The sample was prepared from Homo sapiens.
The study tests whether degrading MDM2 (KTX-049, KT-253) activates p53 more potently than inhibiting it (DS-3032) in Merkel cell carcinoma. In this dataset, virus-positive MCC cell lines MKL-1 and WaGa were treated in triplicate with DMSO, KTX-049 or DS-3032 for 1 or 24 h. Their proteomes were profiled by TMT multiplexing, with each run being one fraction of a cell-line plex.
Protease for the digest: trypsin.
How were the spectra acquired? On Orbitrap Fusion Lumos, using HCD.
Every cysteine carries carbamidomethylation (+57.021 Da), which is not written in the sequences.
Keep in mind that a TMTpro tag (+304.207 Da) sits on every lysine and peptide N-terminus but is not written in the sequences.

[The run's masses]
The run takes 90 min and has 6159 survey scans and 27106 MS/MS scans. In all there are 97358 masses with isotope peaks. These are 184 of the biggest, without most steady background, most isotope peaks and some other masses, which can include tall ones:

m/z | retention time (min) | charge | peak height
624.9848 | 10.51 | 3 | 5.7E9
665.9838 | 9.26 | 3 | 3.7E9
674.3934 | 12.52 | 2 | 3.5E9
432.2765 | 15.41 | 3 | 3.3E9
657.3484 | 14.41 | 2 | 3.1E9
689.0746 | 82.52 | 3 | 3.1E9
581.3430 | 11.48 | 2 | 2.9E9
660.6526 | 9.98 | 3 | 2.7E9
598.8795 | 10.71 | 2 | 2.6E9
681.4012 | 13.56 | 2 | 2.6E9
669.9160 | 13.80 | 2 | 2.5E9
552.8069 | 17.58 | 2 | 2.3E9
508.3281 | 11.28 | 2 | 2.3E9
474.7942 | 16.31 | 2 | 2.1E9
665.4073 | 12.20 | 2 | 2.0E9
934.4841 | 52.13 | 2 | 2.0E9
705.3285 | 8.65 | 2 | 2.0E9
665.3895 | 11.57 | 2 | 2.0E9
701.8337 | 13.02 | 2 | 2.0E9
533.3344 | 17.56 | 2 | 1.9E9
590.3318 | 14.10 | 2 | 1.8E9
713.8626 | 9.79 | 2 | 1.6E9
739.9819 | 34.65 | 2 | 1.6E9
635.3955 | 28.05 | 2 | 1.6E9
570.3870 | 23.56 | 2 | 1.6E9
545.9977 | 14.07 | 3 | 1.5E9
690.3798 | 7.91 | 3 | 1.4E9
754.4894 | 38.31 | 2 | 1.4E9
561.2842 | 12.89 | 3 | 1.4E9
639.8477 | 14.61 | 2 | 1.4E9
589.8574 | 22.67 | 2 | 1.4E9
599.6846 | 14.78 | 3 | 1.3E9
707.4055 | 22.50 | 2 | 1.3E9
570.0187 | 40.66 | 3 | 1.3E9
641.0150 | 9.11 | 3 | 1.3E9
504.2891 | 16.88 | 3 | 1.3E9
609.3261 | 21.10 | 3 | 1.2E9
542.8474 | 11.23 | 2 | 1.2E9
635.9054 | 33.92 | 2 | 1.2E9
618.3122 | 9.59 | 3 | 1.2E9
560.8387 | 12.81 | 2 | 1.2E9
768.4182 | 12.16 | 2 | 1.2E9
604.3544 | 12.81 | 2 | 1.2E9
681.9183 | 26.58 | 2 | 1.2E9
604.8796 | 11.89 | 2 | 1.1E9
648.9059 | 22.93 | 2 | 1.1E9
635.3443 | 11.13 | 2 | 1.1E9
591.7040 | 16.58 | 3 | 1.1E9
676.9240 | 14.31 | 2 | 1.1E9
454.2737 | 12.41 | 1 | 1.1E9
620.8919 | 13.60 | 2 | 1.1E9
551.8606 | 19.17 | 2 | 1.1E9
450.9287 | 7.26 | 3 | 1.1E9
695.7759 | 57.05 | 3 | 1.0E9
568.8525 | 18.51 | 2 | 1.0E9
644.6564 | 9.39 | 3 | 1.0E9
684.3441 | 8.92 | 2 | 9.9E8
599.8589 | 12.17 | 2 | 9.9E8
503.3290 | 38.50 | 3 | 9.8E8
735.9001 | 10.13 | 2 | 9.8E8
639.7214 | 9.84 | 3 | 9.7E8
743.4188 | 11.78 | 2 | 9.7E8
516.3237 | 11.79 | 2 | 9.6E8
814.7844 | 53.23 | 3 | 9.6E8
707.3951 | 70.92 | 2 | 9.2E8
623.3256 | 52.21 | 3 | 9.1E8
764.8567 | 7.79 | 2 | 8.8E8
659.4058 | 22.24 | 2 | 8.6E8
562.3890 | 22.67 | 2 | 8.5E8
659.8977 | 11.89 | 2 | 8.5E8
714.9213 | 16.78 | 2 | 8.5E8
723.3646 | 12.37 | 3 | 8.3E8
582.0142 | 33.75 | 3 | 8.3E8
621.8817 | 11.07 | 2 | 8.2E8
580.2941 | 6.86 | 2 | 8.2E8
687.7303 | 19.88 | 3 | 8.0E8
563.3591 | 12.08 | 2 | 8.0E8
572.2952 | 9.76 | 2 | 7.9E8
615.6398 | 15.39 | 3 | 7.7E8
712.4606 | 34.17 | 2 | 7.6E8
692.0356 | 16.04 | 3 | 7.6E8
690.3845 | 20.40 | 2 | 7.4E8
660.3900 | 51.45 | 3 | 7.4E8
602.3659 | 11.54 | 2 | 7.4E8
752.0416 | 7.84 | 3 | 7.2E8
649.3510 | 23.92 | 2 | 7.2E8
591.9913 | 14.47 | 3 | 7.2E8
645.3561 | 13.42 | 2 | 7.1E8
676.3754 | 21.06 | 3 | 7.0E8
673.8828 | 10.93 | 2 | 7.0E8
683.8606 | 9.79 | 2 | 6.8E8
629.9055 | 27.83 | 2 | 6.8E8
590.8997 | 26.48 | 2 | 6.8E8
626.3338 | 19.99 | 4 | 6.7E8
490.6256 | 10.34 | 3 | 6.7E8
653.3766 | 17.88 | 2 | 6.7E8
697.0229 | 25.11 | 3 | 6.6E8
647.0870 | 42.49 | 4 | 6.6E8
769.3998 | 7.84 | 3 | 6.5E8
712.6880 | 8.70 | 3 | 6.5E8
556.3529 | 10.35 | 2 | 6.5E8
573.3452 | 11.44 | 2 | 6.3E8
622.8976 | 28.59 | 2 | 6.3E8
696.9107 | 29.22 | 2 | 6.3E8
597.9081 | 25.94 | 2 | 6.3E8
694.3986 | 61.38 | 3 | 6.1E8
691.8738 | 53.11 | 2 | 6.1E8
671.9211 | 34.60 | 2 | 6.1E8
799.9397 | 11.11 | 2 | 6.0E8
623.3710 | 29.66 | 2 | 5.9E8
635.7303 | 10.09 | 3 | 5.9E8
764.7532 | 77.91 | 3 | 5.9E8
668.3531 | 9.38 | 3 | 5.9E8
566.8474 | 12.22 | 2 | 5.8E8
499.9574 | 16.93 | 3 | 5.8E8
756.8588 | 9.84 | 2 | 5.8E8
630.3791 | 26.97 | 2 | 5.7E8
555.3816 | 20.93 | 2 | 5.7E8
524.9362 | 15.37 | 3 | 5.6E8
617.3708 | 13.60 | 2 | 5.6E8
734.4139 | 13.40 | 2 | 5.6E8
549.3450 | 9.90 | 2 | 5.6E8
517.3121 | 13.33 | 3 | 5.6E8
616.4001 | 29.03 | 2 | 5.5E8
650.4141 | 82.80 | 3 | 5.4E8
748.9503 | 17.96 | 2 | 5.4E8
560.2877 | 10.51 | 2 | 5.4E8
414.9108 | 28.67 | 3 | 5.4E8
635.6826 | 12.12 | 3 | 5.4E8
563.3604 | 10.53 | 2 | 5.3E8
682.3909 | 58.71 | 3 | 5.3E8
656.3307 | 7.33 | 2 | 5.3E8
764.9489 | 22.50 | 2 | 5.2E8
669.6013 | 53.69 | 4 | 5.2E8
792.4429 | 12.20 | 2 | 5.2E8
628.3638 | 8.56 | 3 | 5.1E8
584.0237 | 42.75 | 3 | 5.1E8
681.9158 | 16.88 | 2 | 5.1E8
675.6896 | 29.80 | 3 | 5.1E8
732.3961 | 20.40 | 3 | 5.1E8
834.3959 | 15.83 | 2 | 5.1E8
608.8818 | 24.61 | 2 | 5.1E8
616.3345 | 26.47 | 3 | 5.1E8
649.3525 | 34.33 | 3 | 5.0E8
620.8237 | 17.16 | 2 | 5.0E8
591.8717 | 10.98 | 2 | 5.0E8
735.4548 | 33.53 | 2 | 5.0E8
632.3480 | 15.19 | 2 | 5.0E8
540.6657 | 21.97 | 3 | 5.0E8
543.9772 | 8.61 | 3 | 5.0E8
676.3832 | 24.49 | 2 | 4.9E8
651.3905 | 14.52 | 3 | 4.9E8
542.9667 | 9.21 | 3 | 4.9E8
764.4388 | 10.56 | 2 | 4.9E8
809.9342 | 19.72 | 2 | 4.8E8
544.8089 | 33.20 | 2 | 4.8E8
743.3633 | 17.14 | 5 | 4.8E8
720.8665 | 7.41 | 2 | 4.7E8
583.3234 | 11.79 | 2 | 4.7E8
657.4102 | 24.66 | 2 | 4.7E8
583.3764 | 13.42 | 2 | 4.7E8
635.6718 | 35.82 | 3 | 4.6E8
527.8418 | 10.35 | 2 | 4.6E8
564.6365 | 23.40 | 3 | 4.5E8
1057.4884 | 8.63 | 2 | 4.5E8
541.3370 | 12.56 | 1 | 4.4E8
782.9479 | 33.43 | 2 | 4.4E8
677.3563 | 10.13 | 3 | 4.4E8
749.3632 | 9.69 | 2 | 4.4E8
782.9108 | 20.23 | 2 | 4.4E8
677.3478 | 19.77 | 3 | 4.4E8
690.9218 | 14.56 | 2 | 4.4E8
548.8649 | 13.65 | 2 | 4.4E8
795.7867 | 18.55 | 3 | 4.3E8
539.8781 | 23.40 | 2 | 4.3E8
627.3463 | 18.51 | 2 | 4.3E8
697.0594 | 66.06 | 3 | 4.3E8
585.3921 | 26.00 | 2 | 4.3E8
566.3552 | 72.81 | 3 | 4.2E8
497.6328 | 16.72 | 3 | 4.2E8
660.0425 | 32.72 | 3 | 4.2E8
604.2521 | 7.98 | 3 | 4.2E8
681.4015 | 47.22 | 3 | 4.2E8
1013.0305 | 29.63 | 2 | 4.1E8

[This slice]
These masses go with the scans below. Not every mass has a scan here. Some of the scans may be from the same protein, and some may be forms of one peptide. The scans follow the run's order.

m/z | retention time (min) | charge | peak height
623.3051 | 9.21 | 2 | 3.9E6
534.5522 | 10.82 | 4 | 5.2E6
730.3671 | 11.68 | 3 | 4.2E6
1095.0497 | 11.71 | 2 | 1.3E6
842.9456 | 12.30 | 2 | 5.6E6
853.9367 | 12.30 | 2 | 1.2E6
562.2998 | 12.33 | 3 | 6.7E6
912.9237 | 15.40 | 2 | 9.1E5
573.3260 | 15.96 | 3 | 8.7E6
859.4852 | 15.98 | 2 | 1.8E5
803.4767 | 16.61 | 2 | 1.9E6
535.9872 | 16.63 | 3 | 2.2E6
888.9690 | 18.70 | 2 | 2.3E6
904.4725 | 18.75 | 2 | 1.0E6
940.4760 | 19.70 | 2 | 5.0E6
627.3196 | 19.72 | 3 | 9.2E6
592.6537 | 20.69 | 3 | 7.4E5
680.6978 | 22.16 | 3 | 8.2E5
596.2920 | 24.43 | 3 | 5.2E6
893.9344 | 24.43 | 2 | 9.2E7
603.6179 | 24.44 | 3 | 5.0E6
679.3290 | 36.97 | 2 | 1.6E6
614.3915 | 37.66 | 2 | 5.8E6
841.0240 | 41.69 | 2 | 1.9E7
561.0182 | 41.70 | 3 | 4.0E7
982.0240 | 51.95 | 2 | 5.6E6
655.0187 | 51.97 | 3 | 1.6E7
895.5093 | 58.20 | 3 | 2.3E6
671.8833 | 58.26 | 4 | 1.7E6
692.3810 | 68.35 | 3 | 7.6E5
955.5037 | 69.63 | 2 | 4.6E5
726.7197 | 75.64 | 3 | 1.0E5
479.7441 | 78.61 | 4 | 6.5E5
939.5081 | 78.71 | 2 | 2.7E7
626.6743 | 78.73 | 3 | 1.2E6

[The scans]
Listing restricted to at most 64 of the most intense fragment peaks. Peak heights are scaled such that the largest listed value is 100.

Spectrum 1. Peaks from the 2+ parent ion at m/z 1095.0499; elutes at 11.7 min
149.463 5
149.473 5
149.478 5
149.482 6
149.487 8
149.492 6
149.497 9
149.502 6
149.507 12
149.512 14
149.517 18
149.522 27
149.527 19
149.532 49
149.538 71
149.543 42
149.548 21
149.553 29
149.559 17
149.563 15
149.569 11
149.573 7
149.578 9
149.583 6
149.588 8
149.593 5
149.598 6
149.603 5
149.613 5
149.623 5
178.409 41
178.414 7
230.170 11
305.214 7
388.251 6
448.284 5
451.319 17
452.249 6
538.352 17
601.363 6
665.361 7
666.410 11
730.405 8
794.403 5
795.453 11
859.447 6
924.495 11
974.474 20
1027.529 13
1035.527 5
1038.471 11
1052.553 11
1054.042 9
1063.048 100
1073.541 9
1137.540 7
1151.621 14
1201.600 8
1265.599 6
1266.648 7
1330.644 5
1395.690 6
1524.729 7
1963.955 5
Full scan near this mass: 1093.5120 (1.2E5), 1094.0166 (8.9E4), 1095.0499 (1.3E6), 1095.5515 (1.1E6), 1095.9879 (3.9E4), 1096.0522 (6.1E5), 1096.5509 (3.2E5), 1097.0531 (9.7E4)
Top candidate: M[+15.9949]NVEEDVQEEQSK (99%)
Fragment annotation:
m/z 1063.048: p-CH4SO²⁺
m/z 974.474: b6-CH4SO
m/z 451.319: y1
m/z 538.352: y2
m/z 1151.621: y7
m/z 1052.553: y6
m/z 795.453: y4
m/z 924.495: y5
m/z 666.410: y3
m/z 1038.471: b6
m/z 1073.541: b7-CH4SO
m/z 1201.600: b8-CH4SO
m/z 730.405: b4-CH4SO
m/z 1137.540: b7
m/z 305.214: whole tag
m/z 1524.729: y10
m/z 665.361: b3
m/z 1266.648: y8
m/z 452.249: b1
m/z 859.447: b5-CH4SO
m/z 1265.599: b8
m/z 601.363: b3-CH4SO
m/z 1395.690: y9
m/z 794.403: b4
m/z 1330.644: b9-CH4SO
m/z 1035.527: y6-NH3

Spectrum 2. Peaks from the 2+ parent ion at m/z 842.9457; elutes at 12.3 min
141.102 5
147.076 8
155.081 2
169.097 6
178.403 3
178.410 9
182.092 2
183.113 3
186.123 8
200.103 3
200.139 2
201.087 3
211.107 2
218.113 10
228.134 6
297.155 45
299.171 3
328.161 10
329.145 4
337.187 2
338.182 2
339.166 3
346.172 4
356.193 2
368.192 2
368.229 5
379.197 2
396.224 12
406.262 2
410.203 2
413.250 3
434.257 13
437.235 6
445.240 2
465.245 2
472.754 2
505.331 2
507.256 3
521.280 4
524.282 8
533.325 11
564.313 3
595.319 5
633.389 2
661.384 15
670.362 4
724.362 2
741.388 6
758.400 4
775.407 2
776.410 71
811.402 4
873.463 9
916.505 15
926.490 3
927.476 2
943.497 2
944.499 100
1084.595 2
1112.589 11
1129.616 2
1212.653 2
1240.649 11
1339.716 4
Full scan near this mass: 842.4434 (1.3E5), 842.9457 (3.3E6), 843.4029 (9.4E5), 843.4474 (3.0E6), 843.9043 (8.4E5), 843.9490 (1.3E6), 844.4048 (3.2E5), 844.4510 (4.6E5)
Top candidate: EVQDPAPAQVQAQ (99%)
Fragment annotation:
m/z 944.499: b6
m/z 776.410: b4
m/z 297.155: int PAQ
m/z 916.505: a6
m/z 661.384: b3
m/z 434.257: b1
m/z 396.224: int PAQV
m/z 1112.589: b8
m/z 533.325: b2
m/z 1240.649: b9
m/z 328.161: y3-H2O
m/z 218.113: y2
m/z 873.463: b5
m/z 147.076: y1
m/z 524.282: int PAQVQ
m/z 228.134: int VQ
m/z 169.097: int PA
m/z 741.388: y7
m/z 595.319: int PAQVQA
m/z 141.102: int PA-CO
m/z 329.145: y3-NH3
m/z 1339.716: b10
m/z 758.400: b4-H2O
m/z 346.172: y3
m/z 299.171: int AQV
m/z 200.103: y2-H2O
m/z 201.087: y2-NH3
m/z 926.490: b6-H2O
m/z 564.313: int PAPAQV
m/z 465.245: int PAPAQ
m/z 1084.595: a8
m/z 1212.653: a9
m/z 927.476: b6-NH3
m/z 200.139: int VQ-CO
m/z 356.193: int QVQ
m/z 633.389: a3
m/z 337.187: int PAPA
m/z 406.262: a1
m/z 505.331: a2
m/z 724.362: y7-NH3
m/z 368.192: int APAQ
m/z 445.240: y4

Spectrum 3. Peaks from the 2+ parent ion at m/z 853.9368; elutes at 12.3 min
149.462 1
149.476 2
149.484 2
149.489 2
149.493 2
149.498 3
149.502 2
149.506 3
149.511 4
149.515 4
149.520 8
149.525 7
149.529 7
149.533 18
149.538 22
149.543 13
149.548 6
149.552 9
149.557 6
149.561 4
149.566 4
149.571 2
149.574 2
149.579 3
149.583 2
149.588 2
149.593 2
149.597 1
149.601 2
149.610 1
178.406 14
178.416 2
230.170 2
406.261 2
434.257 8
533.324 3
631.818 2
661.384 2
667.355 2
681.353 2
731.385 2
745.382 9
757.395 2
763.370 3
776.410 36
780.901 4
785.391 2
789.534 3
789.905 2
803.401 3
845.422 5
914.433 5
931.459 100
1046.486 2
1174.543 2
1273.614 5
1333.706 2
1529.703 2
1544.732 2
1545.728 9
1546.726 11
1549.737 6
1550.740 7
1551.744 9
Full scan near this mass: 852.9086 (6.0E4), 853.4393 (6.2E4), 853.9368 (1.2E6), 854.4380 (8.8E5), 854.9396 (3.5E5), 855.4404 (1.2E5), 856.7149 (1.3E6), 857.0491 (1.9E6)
Top candidate: unknown

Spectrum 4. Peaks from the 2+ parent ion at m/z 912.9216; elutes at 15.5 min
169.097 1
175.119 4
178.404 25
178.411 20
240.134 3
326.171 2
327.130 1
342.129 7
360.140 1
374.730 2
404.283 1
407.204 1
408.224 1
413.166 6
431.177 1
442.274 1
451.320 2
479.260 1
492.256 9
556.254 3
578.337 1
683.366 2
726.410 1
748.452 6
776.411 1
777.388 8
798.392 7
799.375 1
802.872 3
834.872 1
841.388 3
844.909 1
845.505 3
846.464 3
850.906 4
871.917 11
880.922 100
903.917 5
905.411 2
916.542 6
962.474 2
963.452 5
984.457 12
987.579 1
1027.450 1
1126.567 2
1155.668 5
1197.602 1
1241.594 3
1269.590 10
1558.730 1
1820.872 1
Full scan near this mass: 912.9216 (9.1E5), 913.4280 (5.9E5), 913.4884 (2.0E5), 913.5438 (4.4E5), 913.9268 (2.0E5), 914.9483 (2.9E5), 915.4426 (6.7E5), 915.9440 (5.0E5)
Top candidate: VGAEDADGIDM[+15.9949]AYR and a sodium ion in place of a proton (+21.982 Da), position not fixed by the fragments (40%)
Fragment annotation:
m/z 880.922: p-CH4SO²⁺
m/z 984.457: b7
m/z 1269.590: b10
m/z 492.256: y4-CH4SO
m/z 777.388: y7-CH4SO
m/z 798.392: b5
m/z 963.452: y9-CH4SO
m/z 903.917: p-H2O²⁺
m/z 175.119: y1
m/z 1241.594: a10
m/z 841.388: y7
m/z 556.254: y4
m/z 683.366: b4
m/z 404.283: b1
m/z 1027.450: y9

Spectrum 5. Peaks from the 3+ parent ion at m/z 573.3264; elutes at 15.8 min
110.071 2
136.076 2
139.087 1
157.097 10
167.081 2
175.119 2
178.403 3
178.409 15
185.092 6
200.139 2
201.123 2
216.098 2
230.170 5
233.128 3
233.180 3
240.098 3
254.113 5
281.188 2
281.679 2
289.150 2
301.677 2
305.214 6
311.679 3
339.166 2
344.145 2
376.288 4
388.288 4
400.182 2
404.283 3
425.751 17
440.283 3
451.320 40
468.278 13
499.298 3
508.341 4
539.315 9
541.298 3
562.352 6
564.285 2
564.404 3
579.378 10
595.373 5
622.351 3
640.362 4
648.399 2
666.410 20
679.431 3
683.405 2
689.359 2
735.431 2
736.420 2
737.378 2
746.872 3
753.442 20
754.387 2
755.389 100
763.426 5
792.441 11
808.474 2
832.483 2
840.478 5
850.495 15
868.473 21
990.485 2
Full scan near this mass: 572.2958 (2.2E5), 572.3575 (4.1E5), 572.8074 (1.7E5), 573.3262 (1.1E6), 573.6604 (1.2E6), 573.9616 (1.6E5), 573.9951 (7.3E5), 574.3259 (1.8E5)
Top candidate: YATDIPSSQK (99%)
Fragment annotation:
m/z 755.389: b4
m/z 451.320: y1
m/z 868.473: b5
m/z 666.410: y3
m/z 753.442: y4
m/z 425.751: y5²⁺
m/z 850.495: y5
m/z 468.278: b1
m/z 579.378: y2
m/z 157.097: int PS-CO
m/z 539.315: b2
m/z 562.352: y2-NH3
m/z 305.214: whole tag
m/z 185.092: int PS
m/z 840.478: a5
m/z 640.362: b3
m/z 622.351: b3-H2O
m/z 440.283: a1
m/z 281.679: y2-NH3²⁺
m/z 735.431: y4-H2O
m/z 167.081: int PS-H2O
m/z 648.399: y3-H2O
m/z 737.378: b4-H2O
m/z 832.483: y5-H2O
m/z 400.182: int PSSQ
m/z 136.076: imm. Y
m/z 736.420: y4-NH3
m/z 216.098: int SQ

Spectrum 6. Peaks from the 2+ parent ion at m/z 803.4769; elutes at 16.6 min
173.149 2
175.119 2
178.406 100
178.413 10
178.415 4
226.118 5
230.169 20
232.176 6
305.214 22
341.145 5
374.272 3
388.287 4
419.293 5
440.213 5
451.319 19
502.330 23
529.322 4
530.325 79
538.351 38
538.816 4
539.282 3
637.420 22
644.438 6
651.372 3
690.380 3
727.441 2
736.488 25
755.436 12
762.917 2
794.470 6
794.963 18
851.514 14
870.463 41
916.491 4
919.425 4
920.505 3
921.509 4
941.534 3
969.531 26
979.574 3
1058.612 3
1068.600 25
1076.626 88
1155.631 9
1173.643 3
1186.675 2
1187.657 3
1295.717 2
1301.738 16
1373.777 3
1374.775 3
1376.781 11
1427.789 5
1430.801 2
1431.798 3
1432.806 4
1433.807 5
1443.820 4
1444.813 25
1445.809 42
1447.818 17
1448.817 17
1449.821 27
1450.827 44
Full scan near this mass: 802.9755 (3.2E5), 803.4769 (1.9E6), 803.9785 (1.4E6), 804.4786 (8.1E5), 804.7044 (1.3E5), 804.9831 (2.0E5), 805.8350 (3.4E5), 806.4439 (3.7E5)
Top candidate: PQPQDVVSK (99%)
Fragment annotation:
m/z 1076.626: y7
m/z 530.325: b2
m/z 870.463: b5
m/z 538.351: y2
m/z 969.531: b6
m/z 736.488: y4
m/z 1068.600: b7
m/z 502.330: a2
m/z 637.420: y3
m/z 305.214: whole tag
m/z 451.319: y1
m/z 794.963: p-NH3²⁺
m/z 851.514: y5
m/z 755.436: b4
m/z 1155.631: b8
m/z 794.470: p-H2O²⁺
m/z 341.145: int PQD
m/z 226.118: int QP
m/z 440.213: int PQDV
m/z 538.816: y7²⁺
m/z 539.282: int PQDVV
m/z 374.272: a1
m/z 941.534: a6
m/z 979.574: y6
m/z 1187.657: y8-NH3
m/z 1058.612: y7-H2O
m/z 727.441: a4
m/z 1186.675: y8-H2O

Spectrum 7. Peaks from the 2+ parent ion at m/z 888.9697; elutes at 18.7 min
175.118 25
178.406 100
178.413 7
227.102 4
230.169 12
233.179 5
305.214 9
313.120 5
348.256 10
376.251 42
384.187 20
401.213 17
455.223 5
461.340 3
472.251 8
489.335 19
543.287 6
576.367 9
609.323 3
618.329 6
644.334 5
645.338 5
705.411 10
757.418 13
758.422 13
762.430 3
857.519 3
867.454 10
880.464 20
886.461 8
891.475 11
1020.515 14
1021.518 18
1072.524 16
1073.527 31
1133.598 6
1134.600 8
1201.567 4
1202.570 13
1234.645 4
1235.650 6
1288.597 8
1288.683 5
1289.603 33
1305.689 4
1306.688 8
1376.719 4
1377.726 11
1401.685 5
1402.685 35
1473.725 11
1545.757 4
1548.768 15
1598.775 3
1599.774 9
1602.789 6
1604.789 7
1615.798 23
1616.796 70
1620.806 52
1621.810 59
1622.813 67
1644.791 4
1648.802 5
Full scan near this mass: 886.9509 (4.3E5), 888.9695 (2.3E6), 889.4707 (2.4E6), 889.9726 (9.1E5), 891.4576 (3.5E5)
Top candidate: ALSEGEEITAAPER (99%)
Fragment annotation:
m/z 376.251: b1
m/z 175.118: y1
m/z 384.187: y3-NH3
m/z 489.335: b2
m/z 1021.518: b7 iso1
m/z 401.213: y3
m/z 1072.524: y10
m/z 1020.515: b7
m/z 757.418: y7
m/z 891.475: b6
m/z 705.411: b4
m/z 348.256: a1
m/z 576.367: b3
m/z 305.214: whole tag
m/z 1288.597: y12
m/z 472.251: y4
m/z 886.461: y8
m/z 1134.600: b8 iso1
m/z 1133.598: b8
m/z 1235.650: b9 iso1
m/z 543.287: y5
m/z 644.334: y6
m/z 455.223: y4-NH3
m/z 1401.685: y13
m/z 1376.719: b11
m/z 1234.645: b9
m/z 1305.689: b10
m/z 1201.567: y11
m/z 762.430: b5
m/z 461.340: a2

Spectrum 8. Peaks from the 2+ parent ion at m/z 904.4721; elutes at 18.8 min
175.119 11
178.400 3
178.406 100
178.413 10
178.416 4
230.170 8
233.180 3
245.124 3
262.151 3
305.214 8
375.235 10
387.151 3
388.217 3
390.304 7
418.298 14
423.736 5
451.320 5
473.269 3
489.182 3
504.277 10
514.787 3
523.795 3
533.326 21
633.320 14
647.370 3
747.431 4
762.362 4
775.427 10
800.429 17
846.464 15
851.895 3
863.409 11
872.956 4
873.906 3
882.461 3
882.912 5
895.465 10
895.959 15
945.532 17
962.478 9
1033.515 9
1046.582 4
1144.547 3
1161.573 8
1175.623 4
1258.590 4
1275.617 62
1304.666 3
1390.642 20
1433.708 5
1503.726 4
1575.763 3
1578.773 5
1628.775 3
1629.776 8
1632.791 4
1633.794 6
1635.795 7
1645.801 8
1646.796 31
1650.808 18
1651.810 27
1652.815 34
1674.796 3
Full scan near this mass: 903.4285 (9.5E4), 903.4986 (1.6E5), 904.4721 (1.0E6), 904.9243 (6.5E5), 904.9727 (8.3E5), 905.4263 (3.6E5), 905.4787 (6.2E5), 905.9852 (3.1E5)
Top candidate: LDNQAVTEEELSR (99%)
Fragment annotation:
m/z 1275.617: y11
m/z 533.326: b2
m/z 1390.642: y12
m/z 945.532: b6
m/z 846.464: b5
m/z 895.959: p-NH3²⁺
m/z 633.320: y5
m/z 418.298: b1
m/z 175.119: y1
m/z 863.409: y7
m/z 775.427: b4
m/z 895.465: p-H2O²⁺
m/z 504.277: y4
m/z 375.235: y3
m/z 1033.515: y9
m/z 962.478: y8
m/z 305.214: whole tag
m/z 1161.573: y10
m/z 390.304: a1
m/z 1433.708: b10
m/z 1258.590: y11-NH3
m/z 762.362: y6
m/z 1046.582: b7
m/z 1175.623: b8
m/z 747.431: a4
m/z 647.370: b3
m/z 1144.547: y10-NH3
m/z 1304.666: b9
m/z 262.151: y2
m/z 245.124: y2-NH3
m/z 489.182: int TEEE

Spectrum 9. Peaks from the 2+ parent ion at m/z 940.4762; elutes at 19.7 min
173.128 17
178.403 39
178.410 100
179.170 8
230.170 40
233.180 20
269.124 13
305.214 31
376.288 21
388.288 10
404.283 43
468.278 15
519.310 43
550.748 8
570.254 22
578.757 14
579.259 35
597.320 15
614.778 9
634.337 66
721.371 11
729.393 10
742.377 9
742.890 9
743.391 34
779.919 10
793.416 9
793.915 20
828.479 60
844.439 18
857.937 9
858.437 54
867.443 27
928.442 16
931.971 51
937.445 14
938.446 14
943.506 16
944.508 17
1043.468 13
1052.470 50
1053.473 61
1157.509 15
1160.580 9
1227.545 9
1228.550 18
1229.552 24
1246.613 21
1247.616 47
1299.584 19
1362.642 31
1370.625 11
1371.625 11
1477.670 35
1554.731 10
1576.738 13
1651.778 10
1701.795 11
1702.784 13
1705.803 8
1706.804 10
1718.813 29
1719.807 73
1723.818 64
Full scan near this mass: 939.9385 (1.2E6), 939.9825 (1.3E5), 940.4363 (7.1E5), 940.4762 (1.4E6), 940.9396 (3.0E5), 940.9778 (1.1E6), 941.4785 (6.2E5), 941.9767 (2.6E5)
Top candidate: VDDSSEDKTEF (99%)
Fragment annotation:
m/z 634.337: b3
m/z 1053.473: b7 iso1
m/z 828.479: y4
m/z 931.971: p-NH3²⁺
m/z 1052.470: b7
m/z 404.283: b1
m/z 519.310: b2
m/z 305.214: whole tag
m/z 376.288: a1
m/z 1246.613: y8
m/z 944.508: y5 iso1
m/z 943.506: y5
m/z 938.446: b6 iso1
m/z 937.445: b6
m/z 721.371: b4
m/z 742.890: b8²⁺
m/z 857.937: b10²⁺
m/z 793.416: b9²⁺

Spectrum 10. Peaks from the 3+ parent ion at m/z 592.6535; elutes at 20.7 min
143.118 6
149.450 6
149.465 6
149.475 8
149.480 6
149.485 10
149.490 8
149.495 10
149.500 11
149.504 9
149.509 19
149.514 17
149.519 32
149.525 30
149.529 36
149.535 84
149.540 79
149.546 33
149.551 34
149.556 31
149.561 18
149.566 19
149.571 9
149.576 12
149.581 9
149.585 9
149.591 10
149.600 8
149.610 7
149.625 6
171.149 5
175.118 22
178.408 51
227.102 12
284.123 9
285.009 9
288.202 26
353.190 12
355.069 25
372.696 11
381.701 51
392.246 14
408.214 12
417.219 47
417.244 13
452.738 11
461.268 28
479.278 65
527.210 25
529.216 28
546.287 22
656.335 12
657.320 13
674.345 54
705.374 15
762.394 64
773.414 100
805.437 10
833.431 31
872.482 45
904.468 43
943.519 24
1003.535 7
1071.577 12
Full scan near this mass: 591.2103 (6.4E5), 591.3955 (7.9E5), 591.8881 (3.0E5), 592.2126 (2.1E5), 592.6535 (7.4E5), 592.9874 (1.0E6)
Top candidate: SSPEGAAVVQEELR (99%)
Fragment annotation:
m/z 773.414: y6
m/z 479.278: b2
m/z 762.394: b5
m/z 674.345: y5
m/z 872.482: y7
m/z 904.468: b7
m/z 833.431: b6
m/z 461.268: b2-H2O
m/z 288.202: y2
m/z 943.519: y8
m/z 175.118: y1
m/z 546.287: y4
m/z 705.374: b4
m/z 392.246: b1
m/z 657.320: y5-NH3
m/z 417.244: y3
m/z 227.102: int PE
m/z 656.335: y5-H2O
m/z 1071.577: y10
m/z 805.437: a6
m/z 284.123: int PEG
m/z 1003.535: b8

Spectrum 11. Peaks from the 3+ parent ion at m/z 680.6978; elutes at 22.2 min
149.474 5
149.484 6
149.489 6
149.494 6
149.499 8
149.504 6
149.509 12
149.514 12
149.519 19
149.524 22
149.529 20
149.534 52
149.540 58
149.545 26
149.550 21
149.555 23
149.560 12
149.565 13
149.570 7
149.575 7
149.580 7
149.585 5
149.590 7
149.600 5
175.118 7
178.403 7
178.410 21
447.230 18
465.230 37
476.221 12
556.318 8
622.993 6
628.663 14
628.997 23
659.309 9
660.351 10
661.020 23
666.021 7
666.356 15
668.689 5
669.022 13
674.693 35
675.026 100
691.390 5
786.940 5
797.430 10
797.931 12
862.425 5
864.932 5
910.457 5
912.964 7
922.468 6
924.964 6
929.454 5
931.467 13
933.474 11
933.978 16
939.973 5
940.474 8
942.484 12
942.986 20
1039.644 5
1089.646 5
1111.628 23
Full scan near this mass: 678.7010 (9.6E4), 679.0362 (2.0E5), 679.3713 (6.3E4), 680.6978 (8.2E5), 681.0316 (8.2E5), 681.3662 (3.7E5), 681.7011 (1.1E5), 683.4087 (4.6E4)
Top candidate: TITVALADGGRPDNTGR with a sodium ion in place of a proton (+21.982 Da) (unlocalised) (30%)
Fragment annotation:
m/z 675.026: p-NH3³⁺
m/z 465.230: y9²⁺
m/z 674.693: p-H2O³⁺
m/z 1111.628: b8
m/z 447.230: y4
m/z 797.931: b13²⁺ iso1
m/z 797.430: b13²⁺
m/z 659.309: y6
m/z 175.118: y1
m/z 924.964: b16-NH3²⁺
m/z 929.454: y9
m/z 691.390: b11²⁺

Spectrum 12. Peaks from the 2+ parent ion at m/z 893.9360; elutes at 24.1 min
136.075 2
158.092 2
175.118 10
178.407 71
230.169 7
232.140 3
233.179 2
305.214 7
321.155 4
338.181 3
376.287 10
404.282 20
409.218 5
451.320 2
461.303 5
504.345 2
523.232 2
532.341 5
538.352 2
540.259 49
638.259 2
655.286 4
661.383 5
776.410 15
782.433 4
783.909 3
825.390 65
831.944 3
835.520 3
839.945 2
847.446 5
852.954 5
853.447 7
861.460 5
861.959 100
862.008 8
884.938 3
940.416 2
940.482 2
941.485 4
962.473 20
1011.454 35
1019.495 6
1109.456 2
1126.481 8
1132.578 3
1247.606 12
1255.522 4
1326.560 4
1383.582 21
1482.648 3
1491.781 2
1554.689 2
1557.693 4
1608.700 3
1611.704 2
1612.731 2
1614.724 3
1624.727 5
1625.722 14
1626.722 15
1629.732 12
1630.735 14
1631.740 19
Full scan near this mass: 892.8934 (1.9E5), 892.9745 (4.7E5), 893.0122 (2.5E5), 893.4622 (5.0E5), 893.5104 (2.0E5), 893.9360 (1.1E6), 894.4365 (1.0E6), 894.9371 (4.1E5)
Top candidate: VGAEDADGIDMAYR (99%)
Fragment annotation:
m/z 825.390: y7
m/z 540.259: y4
m/z 1011.454: y9
m/z 1383.582: y13
m/z 962.473: b7
m/z 404.282: b1
m/z 776.410: b5
m/z 1247.606: b10
m/z 376.287: a1
m/z 175.118: y1
m/z 1126.481: y10
m/z 305.214: whole tag
m/z 1019.495: b8
m/z 532.341: b3
m/z 661.383: b4
m/z 461.303: b2
m/z 847.446: b6
m/z 409.218: y3
m/z 1326.560: y12
m/z 655.286: y5
m/z 321.155: y2-NH3
m/z 1255.522: y11
m/z 1132.578: b9
m/z 338.181: y2
m/z 136.075: imm. Y
m/z 638.259: y5-NH3
m/z 523.232: y4-NH3
m/z 1612.731: b13
m/z 940.416: y8
m/z 158.092: y1-NH3
m/z 504.345: a3
m/z 1109.456: y10-NH3

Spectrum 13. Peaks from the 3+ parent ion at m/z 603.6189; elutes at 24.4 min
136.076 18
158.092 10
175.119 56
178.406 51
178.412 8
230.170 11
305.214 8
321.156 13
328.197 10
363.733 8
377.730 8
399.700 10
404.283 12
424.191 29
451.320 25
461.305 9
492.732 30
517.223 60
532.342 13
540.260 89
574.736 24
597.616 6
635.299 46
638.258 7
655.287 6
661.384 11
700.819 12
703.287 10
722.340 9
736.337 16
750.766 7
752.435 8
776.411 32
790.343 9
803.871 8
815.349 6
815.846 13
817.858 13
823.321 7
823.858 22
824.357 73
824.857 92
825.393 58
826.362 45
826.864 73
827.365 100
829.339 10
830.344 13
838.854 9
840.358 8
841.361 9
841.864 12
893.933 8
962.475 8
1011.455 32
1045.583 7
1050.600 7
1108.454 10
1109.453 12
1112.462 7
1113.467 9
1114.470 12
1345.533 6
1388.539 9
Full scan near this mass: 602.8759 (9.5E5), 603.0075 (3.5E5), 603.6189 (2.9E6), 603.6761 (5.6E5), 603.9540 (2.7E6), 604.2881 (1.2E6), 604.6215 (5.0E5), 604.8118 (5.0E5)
Top candidate: unassigned

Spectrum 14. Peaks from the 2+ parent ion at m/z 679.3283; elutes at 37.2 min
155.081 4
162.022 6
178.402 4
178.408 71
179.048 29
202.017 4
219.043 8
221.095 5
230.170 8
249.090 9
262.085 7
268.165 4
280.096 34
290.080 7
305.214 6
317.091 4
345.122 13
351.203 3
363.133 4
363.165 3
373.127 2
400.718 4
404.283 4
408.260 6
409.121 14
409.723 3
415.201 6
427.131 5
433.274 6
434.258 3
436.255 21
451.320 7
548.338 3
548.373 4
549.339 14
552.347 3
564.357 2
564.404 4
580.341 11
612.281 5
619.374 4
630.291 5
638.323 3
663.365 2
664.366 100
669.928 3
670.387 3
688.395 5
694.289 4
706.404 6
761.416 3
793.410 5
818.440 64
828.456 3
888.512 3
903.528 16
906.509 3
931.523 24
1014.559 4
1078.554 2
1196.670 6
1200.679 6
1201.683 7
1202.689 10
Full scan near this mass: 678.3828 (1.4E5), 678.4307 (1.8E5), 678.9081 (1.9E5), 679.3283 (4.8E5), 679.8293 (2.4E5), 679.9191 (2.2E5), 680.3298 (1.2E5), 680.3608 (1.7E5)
Top candidate: MLDPGLM[+15.9949]TC (99%)
Fragment annotation:
m/z 664.366: b3
m/z 818.440: b5
m/z 280.096: y2
m/z 179.048: y1
m/z 931.523: b6
m/z 436.255: b1
m/z 903.528: a6
m/z 409.121: y3-H2O
m/z 549.339: b2
m/z 249.090: int M[+15.9949]T
m/z 262.085: y2-H2O
m/z 305.214: whole tag
m/z 408.260: a1
m/z 415.201: int PGLM[+15.9949]
m/z 630.291: y6-CH4SO
m/z 221.095: int M[+15.9949]T-CO
m/z 427.131: y3
m/z 1014.559: b7-CH4SO
m/z 694.289: y6
m/z 363.133: y3-CH4SO
m/z 155.081: int PG
m/z 268.165: int PGL
m/z 761.416: b4
m/z 1078.554: b7

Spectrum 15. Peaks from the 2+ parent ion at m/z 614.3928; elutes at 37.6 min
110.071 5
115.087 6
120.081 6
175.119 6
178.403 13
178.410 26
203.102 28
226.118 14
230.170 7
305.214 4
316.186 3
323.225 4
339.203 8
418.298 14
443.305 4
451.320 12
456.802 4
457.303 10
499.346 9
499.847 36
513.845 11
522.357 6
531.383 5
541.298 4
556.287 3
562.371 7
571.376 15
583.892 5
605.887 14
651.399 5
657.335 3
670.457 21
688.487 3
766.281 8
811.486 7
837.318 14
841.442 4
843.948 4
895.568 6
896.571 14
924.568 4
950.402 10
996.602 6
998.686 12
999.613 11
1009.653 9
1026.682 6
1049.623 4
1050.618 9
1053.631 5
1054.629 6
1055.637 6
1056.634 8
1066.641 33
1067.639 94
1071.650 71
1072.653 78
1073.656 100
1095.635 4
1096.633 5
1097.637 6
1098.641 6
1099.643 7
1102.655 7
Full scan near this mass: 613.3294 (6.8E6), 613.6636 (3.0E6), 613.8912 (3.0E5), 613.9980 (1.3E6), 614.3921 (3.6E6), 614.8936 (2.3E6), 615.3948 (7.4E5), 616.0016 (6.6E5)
Top candidate: LLRPQLPS (90%)
Fragment annotation:
m/z 203.102: y2
m/z 670.457: b3-NH3
m/z 418.298: b1
m/z 895.568: b5-NH3
m/z 531.383: b2
m/z 541.298: y5
m/z 305.214: whole tag
m/z 456.802: b5²⁺
m/z 316.186: y3

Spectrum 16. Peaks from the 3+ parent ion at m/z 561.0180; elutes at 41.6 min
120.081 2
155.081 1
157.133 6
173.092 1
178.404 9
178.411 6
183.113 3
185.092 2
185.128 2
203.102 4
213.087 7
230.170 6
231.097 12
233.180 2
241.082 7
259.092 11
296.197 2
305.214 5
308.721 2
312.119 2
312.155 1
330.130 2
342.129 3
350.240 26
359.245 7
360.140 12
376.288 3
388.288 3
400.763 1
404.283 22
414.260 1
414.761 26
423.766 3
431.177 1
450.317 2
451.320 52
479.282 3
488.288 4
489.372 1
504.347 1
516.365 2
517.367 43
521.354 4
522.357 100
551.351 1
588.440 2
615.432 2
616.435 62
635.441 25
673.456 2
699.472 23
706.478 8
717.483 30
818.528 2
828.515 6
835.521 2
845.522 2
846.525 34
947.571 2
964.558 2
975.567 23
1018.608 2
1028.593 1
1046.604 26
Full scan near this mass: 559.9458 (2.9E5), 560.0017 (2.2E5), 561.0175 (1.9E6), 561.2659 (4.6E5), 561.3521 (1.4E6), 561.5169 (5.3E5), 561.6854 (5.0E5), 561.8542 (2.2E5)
Top candidate: VIVTEEAIAK (99%)
Fragment annotation:
m/z 522.357: y2
m/z 616.435: b3
m/z 451.320: y1
m/z 517.367: b2
m/z 846.525: b5
m/z 717.483: b4
m/z 1046.604: b7
m/z 635.441: y3
m/z 699.472: b4-H2O
m/z 975.567: b6
m/z 404.283: b1
m/z 360.140: int TEE
m/z 231.097: int TE
m/z 259.092: int EE
m/z 706.478: y4
m/z 213.087: int TE-H2O
m/z 241.082: int EE-H2O
m/z 157.133: int AI-CO
m/z 828.515: b5-H2O
m/z 305.214: whole tag
m/z 203.102: int TE-CO
m/z 376.288: a1
m/z 342.129: int TEE-H2O
m/z 588.440: a3
m/z 835.521: y5
m/z 312.119: int EEA-H2O
m/z 947.571: a6
m/z 818.528: a5
m/z 185.128: int AI
m/z 1018.608: a7
m/z 330.130: int EEA
m/z 964.558: y6
m/z 504.347: y2-H2O
m/z 1028.593: b7-H2O
m/z 431.177: int TEEA
m/z 489.372: a2

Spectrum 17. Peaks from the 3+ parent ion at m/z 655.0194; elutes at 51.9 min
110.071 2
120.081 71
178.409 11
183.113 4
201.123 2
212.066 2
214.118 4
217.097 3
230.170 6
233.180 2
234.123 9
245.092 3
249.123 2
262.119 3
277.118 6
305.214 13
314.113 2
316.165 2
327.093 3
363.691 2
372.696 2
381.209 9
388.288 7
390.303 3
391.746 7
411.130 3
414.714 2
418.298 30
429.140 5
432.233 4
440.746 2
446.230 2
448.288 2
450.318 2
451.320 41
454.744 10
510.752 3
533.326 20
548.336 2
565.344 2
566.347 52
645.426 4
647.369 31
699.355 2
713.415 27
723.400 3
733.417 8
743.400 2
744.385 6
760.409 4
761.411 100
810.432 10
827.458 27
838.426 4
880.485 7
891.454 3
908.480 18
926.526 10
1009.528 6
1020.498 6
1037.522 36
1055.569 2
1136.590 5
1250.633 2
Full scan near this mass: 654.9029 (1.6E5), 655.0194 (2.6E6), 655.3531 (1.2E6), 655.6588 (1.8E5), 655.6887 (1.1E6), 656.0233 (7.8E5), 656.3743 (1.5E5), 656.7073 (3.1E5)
Top candidate: LDNNFEVNFDK (99%)
Fragment annotation:
m/z 761.411: b4
m/z 120.081: imm. F
m/z 566.347: y2
m/z 451.320: y1
m/z 1037.522: b6
m/z 647.369: b3
m/z 418.298: b1
m/z 713.415: y3
m/z 827.458: y4
m/z 533.326: b2
m/z 908.480: b5
m/z 305.214: whole tag
m/z 810.432: y4-NH3
m/z 926.526: y5
m/z 234.123: int NF-CO
m/z 733.417: a4
m/z 880.485: a5
m/z 277.118: int FE
m/z 1009.528: a6
m/z 744.385: b4-NH3
m/z 1020.498: b6-NH3
m/z 1136.590: b7
m/z 214.118: int VN
m/z 390.303: a1
m/z 262.119: int NF
m/z 891.454: b5-NH3
m/z 249.123: int FE-CO
m/z 1055.569: y6
m/z 1250.633: b8
m/z 548.336: y2-H2O
m/z 743.400: b4-H2O

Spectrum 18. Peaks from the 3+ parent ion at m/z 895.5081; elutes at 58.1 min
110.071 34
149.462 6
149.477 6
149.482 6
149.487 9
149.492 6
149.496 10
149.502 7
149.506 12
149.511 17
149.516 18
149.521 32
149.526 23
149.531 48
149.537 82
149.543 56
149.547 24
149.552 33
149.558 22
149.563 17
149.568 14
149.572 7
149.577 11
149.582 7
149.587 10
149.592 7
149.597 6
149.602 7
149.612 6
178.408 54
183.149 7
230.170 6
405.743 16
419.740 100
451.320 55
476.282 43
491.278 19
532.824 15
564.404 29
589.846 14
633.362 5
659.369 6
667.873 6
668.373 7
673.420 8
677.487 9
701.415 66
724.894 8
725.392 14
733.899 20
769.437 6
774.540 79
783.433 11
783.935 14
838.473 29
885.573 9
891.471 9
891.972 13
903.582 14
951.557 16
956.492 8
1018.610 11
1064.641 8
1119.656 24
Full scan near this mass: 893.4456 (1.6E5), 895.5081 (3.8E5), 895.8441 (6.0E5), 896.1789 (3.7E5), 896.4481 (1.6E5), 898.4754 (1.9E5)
Top candidate: GEPLHIINSSNVTDEPLLK (99%)
Fragment annotation:
m/z 419.740: b5²⁺
m/z 774.540: y4
m/z 701.415: b4
m/z 451.320: y1
m/z 476.282: b6²⁺
m/z 110.071: imm. H
m/z 564.404: y2
m/z 838.473: b5
m/z 1119.656: y7
m/z 733.899: b11²⁺
m/z 491.278: b2
m/z 951.557: b6
m/z 532.824: b7²⁺
m/z 589.846: b8²⁺
m/z 903.582: y5
m/z 783.935: b12²⁺ iso1
m/z 725.392: b11-NH3²⁺
m/z 891.972: b14²⁺ iso1
m/z 783.433: b12²⁺
m/z 1018.610: y6
m/z 885.573: y5-H2O
m/z 677.487: y3
m/z 891.471: b14²⁺
m/z 673.420: a4
m/z 724.894: b11-H2O²⁺
m/z 1064.641: b7
m/z 668.373: b10-H2O²⁺ iso1
m/z 667.873: b10-H2O²⁺
m/z 633.362: b9²⁺

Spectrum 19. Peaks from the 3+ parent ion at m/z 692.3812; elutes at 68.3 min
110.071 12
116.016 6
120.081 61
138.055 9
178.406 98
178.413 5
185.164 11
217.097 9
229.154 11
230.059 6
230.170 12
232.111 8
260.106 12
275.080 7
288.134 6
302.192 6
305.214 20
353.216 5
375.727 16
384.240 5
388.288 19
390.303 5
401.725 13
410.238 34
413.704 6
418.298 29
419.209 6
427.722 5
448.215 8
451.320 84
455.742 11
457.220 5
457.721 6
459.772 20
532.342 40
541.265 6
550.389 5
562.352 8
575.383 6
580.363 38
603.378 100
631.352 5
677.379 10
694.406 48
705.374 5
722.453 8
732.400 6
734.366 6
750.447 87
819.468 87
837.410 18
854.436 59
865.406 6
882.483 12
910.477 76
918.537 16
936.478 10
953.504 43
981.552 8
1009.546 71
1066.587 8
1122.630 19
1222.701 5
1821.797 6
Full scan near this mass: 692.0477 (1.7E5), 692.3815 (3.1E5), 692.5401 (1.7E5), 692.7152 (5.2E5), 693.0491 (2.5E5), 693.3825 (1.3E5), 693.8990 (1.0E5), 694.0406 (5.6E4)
Top candidate: LNAFCVIVCNEK (99%)
Fragment annotation:
m/z 603.378: b3
m/z 750.447: b4
m/z 451.320: y1
m/z 910.477: b5
m/z 1009.546: b6
m/z 120.081: imm. F
m/z 854.436: y4
m/z 694.406: y3
m/z 953.504: y5
m/z 532.342: b2
m/z 580.363: y2
m/z 418.298: b1
m/z 305.214: whole tag
m/z 1122.630: b7
m/z 837.410: y4-NH3
m/z 260.106: int CV
m/z 882.483: a5
m/z 677.379: y3-NH3
m/z 936.478: y5-NH3
m/z 562.352: y2-H2O
m/z 722.453: a4
m/z 1066.587: y6
m/z 981.552: a6
m/z 232.111: int CV-CO
m/z 275.080: int CN
m/z 419.209: y4-NH3²⁺
m/z 575.383: a3
m/z 390.303: a1
m/z 427.722: y4²⁺

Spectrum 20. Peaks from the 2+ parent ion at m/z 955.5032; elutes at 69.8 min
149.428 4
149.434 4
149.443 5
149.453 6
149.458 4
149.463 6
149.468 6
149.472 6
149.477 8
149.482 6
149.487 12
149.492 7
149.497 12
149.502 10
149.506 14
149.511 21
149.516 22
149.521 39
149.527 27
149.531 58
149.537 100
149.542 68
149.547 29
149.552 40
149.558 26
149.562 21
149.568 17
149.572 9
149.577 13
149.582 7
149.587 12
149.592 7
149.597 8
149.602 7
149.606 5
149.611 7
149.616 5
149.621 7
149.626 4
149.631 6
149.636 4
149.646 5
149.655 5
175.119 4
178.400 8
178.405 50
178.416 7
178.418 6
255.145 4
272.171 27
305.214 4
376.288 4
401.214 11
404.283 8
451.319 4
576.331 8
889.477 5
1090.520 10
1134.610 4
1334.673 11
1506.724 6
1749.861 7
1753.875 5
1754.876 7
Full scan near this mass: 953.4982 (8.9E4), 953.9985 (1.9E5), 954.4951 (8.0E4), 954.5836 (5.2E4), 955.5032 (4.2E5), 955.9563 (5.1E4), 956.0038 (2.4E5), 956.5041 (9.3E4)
Top candidate: VGDQVW[+31.9898]LFIDEPR (40%)
Fragment annotation:
m/z 272.171: y2
m/z 401.214: y3
m/z 1334.673: y10
m/z 1090.520: y8-NH3
m/z 576.331: b3
m/z 404.283: b1
m/z 1506.724: y12
m/z 889.477: y7
m/z 305.214: whole tag
m/z 255.145: y2-NH3
m/z 175.119: y1
m/z 1134.610: b7
m/z 376.288: a1

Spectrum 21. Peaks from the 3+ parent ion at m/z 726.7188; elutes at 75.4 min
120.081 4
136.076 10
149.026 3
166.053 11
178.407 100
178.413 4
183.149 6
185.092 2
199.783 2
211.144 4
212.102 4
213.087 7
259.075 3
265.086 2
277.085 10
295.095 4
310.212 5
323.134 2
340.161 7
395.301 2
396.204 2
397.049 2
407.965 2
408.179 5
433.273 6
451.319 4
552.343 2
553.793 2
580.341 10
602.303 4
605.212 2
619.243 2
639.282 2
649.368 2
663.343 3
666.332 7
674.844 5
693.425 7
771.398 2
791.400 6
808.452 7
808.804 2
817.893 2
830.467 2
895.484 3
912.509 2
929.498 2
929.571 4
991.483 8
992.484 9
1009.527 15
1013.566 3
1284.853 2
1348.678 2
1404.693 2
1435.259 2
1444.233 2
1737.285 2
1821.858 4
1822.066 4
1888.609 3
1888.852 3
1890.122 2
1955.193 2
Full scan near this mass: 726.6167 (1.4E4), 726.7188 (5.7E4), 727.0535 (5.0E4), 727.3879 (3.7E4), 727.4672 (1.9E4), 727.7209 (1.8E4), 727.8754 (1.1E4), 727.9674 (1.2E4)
Top candidate: QFIDSNPNQPLVILEM[+15.9949] (99%)
Fragment annotation:
m/z 1009.527: b6
m/z 166.053: y1
m/z 580.341: b2
m/z 277.085: y2-H2O
m/z 693.425: b3
m/z 340.161: int PNQ
m/z 808.452: b4
m/z 433.273: b1
m/z 408.179: y3
m/z 310.212: int PLV
m/z 120.081: imm. F
m/z 295.095: y2
m/z 895.484: b5
m/z 552.343: a2
m/z 1348.678: b9
m/z 649.368: int PNQPLV
m/z 830.467: y7

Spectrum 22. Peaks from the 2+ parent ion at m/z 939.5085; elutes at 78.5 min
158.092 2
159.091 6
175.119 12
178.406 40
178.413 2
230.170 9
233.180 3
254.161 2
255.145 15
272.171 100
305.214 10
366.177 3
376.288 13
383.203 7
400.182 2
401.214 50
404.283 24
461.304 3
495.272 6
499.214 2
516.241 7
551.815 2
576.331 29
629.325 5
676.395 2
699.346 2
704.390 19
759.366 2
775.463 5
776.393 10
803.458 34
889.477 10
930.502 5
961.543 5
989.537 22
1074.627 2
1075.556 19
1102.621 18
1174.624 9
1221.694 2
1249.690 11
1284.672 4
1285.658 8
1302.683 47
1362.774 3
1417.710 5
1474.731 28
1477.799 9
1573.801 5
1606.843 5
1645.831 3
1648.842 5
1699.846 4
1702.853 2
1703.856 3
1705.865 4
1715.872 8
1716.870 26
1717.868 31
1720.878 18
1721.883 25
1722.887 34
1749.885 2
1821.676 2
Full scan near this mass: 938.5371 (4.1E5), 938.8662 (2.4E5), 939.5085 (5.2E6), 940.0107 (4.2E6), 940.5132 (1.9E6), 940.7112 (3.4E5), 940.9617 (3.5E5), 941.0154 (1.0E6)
Top candidate: VGDQVWLFIDEPR (99%)
Fragment annotation:
m/z 272.171: y2
m/z 401.214: y3
m/z 1302.683: y10
m/z 803.458: b5
m/z 576.331: b3
m/z 1474.731: y12
m/z 404.283: b1
m/z 989.537: b6
m/z 1075.556: y8
m/z 704.390: b4
m/z 1102.621: b7
m/z 255.145: y2-NH3
m/z 376.288: a1
m/z 175.119: y1
m/z 1249.690: b8
m/z 305.214: whole tag
m/z 776.393: y6
m/z 889.477: y7
m/z 1477.799: b10
m/z 1174.624: y9
m/z 1285.658: y10-NH3
m/z 516.241: y4
m/z 383.203: y3-H2O
m/z 159.091: imm. W
m/z 1417.710: y11
m/z 629.325: y5
m/z 775.463: a5
m/z 930.502: p-H2O²⁺
m/z 1606.843: b11
m/z 961.543: a6
m/z 1284.672: y10-H2O
m/z 1362.774: b9
m/z 461.304: b2
m/z 400.182: int GDQV
m/z 1074.627: a7
m/z 254.161: y2-H2O
m/z 676.395: a4
m/z 158.092: y1-NH3
m/z 759.366: y6-NH3
m/z 1221.694: a8
m/z 499.214: y4-NH3

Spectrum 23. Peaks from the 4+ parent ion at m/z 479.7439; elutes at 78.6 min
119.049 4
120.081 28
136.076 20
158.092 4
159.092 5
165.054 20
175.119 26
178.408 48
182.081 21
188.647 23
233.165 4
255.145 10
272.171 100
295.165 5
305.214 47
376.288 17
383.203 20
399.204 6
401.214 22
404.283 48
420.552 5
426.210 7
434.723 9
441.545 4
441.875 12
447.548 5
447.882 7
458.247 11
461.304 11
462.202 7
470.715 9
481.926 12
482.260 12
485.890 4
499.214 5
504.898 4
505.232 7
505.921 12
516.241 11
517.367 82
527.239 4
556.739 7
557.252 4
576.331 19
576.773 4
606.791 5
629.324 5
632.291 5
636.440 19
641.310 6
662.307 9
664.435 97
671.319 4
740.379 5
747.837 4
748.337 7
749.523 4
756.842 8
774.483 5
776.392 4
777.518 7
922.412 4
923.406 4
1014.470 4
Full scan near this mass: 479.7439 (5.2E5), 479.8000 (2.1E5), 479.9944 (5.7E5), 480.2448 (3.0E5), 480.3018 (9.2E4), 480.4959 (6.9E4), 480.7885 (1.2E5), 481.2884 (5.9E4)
Top candidate: no peptide assigned

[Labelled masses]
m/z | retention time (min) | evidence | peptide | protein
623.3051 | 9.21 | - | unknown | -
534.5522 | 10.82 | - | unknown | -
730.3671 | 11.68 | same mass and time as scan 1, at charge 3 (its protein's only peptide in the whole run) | M[+15.9949]NVEEDVQEEQSK | NOP14 (rests on one peptide)
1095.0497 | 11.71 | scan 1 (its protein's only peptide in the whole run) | M[+15.9949]NVEEDVQEEQSK | NOP14 (rests on one peptide)
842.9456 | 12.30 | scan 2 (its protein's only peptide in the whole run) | EVQDPAPAQVQAQ | MRPL43 (rests on one peptide)
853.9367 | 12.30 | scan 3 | unknown | -
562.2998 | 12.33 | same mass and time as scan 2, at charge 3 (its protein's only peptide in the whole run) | EVQDPAPAQVQAQ | MRPL43 (rests on one peptide)
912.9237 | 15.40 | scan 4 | VGAEDADGIDM[+15.9949]AYR with a sodium ion in place of a proton (+21.982 Da); the site is not settled (only a guess) | AARS1, if the peptide is right
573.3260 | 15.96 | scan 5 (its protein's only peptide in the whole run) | YATDIPSSQK | APC (rests on one peptide)
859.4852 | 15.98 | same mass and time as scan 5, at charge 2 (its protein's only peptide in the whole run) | YATDIPSSQK | APC (rests on one peptide)
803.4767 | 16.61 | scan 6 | PQPQDVVSK | CEBPZ
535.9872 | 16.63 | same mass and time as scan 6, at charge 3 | PQPQDVVSK | CEBPZ
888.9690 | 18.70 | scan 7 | ALSEGEEITAAPER | CFAP410
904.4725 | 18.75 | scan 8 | LDNQAVTEEELSR | CFAP410
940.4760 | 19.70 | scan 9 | VDDSSEDKTEF | AARS1
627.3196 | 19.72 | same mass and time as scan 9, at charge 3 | VDDSSEDKTEF | AARS1
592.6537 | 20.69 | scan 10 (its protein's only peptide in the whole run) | SSPEGAAVVQEELR | SYNE3 (rests on one peptide)
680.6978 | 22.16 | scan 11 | TITVALADGGRPDNTGR, carrying a sodium ion in place of a proton (+21.982 Da) at an undetermined site (only a guess) | AARS1, if the peptide is right
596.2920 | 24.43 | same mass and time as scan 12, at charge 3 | VGAEDADGIDMAYR | AARS1
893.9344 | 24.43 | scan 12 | VGAEDADGIDMAYR | AARS1
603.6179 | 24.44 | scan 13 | unknown | -
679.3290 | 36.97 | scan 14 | MLDPGLM[+15.9949]TC | CEBPZ
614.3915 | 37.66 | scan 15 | LLRPQLPS | VPS13C
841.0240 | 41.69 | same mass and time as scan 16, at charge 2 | VIVTEEAIAK | AARS1
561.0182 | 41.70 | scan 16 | VIVTEEAIAK | AARS1
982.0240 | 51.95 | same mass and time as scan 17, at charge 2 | LDNNFEVNFDK | VPS13C
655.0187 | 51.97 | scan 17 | LDNNFEVNFDK | VPS13C
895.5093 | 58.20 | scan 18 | GEPLHIINSSNVTDEPLLK | VPS13C
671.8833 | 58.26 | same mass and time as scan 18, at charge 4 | GEPLHIINSSNVTDEPLLK | VPS13C
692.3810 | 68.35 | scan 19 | LNAFCVIVCNEK | VPS13C
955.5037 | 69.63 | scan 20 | VGDQVW[+31.9898]LFIDEPR (only a guess) | AARS1, if the peptide is right
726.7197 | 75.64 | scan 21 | QFIDSNPNQPLVILEM[+15.9949] | AARS1
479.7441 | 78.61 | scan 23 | unknown | -
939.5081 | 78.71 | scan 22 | VGDQVWLFIDEPR | AARS1
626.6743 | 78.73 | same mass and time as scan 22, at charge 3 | VGDQVWLFIDEPR | AARS1

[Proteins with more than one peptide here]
- Scans 6 and 14: 2 peptides of CCAAT/enhancer-binding protein zeta (CEBPZ, Q03701). These scans cover residues 196-204 and 552-560 of its 1054 residues.
- Scans 7 and 8: 2 peptides of Cilia- and flagella-associated protein 410 (CFAP410, O43822). These scans cover residues 121-147 of its 256 residues.
- Scans 9, 12, 16, 21 and 22: 5 peptides of Alanine--tRNA ligase, cytoplasmic (AARS1, P49588). These scans cover residues 283-296, 551-561, 585-597, 738-747 and 847-862 of its 968 residues. Scans 4, 11 and 20 may belong here too.
- Scans 15, 17, 18 and 19: 4 peptides of Intermembrane lipid transfer protein VPS13C (VPS13C, Q709C8). These scans cover residues 1090-1101, 1489-1507, 3156-3166 and 3746-3753 of its 3753 residues.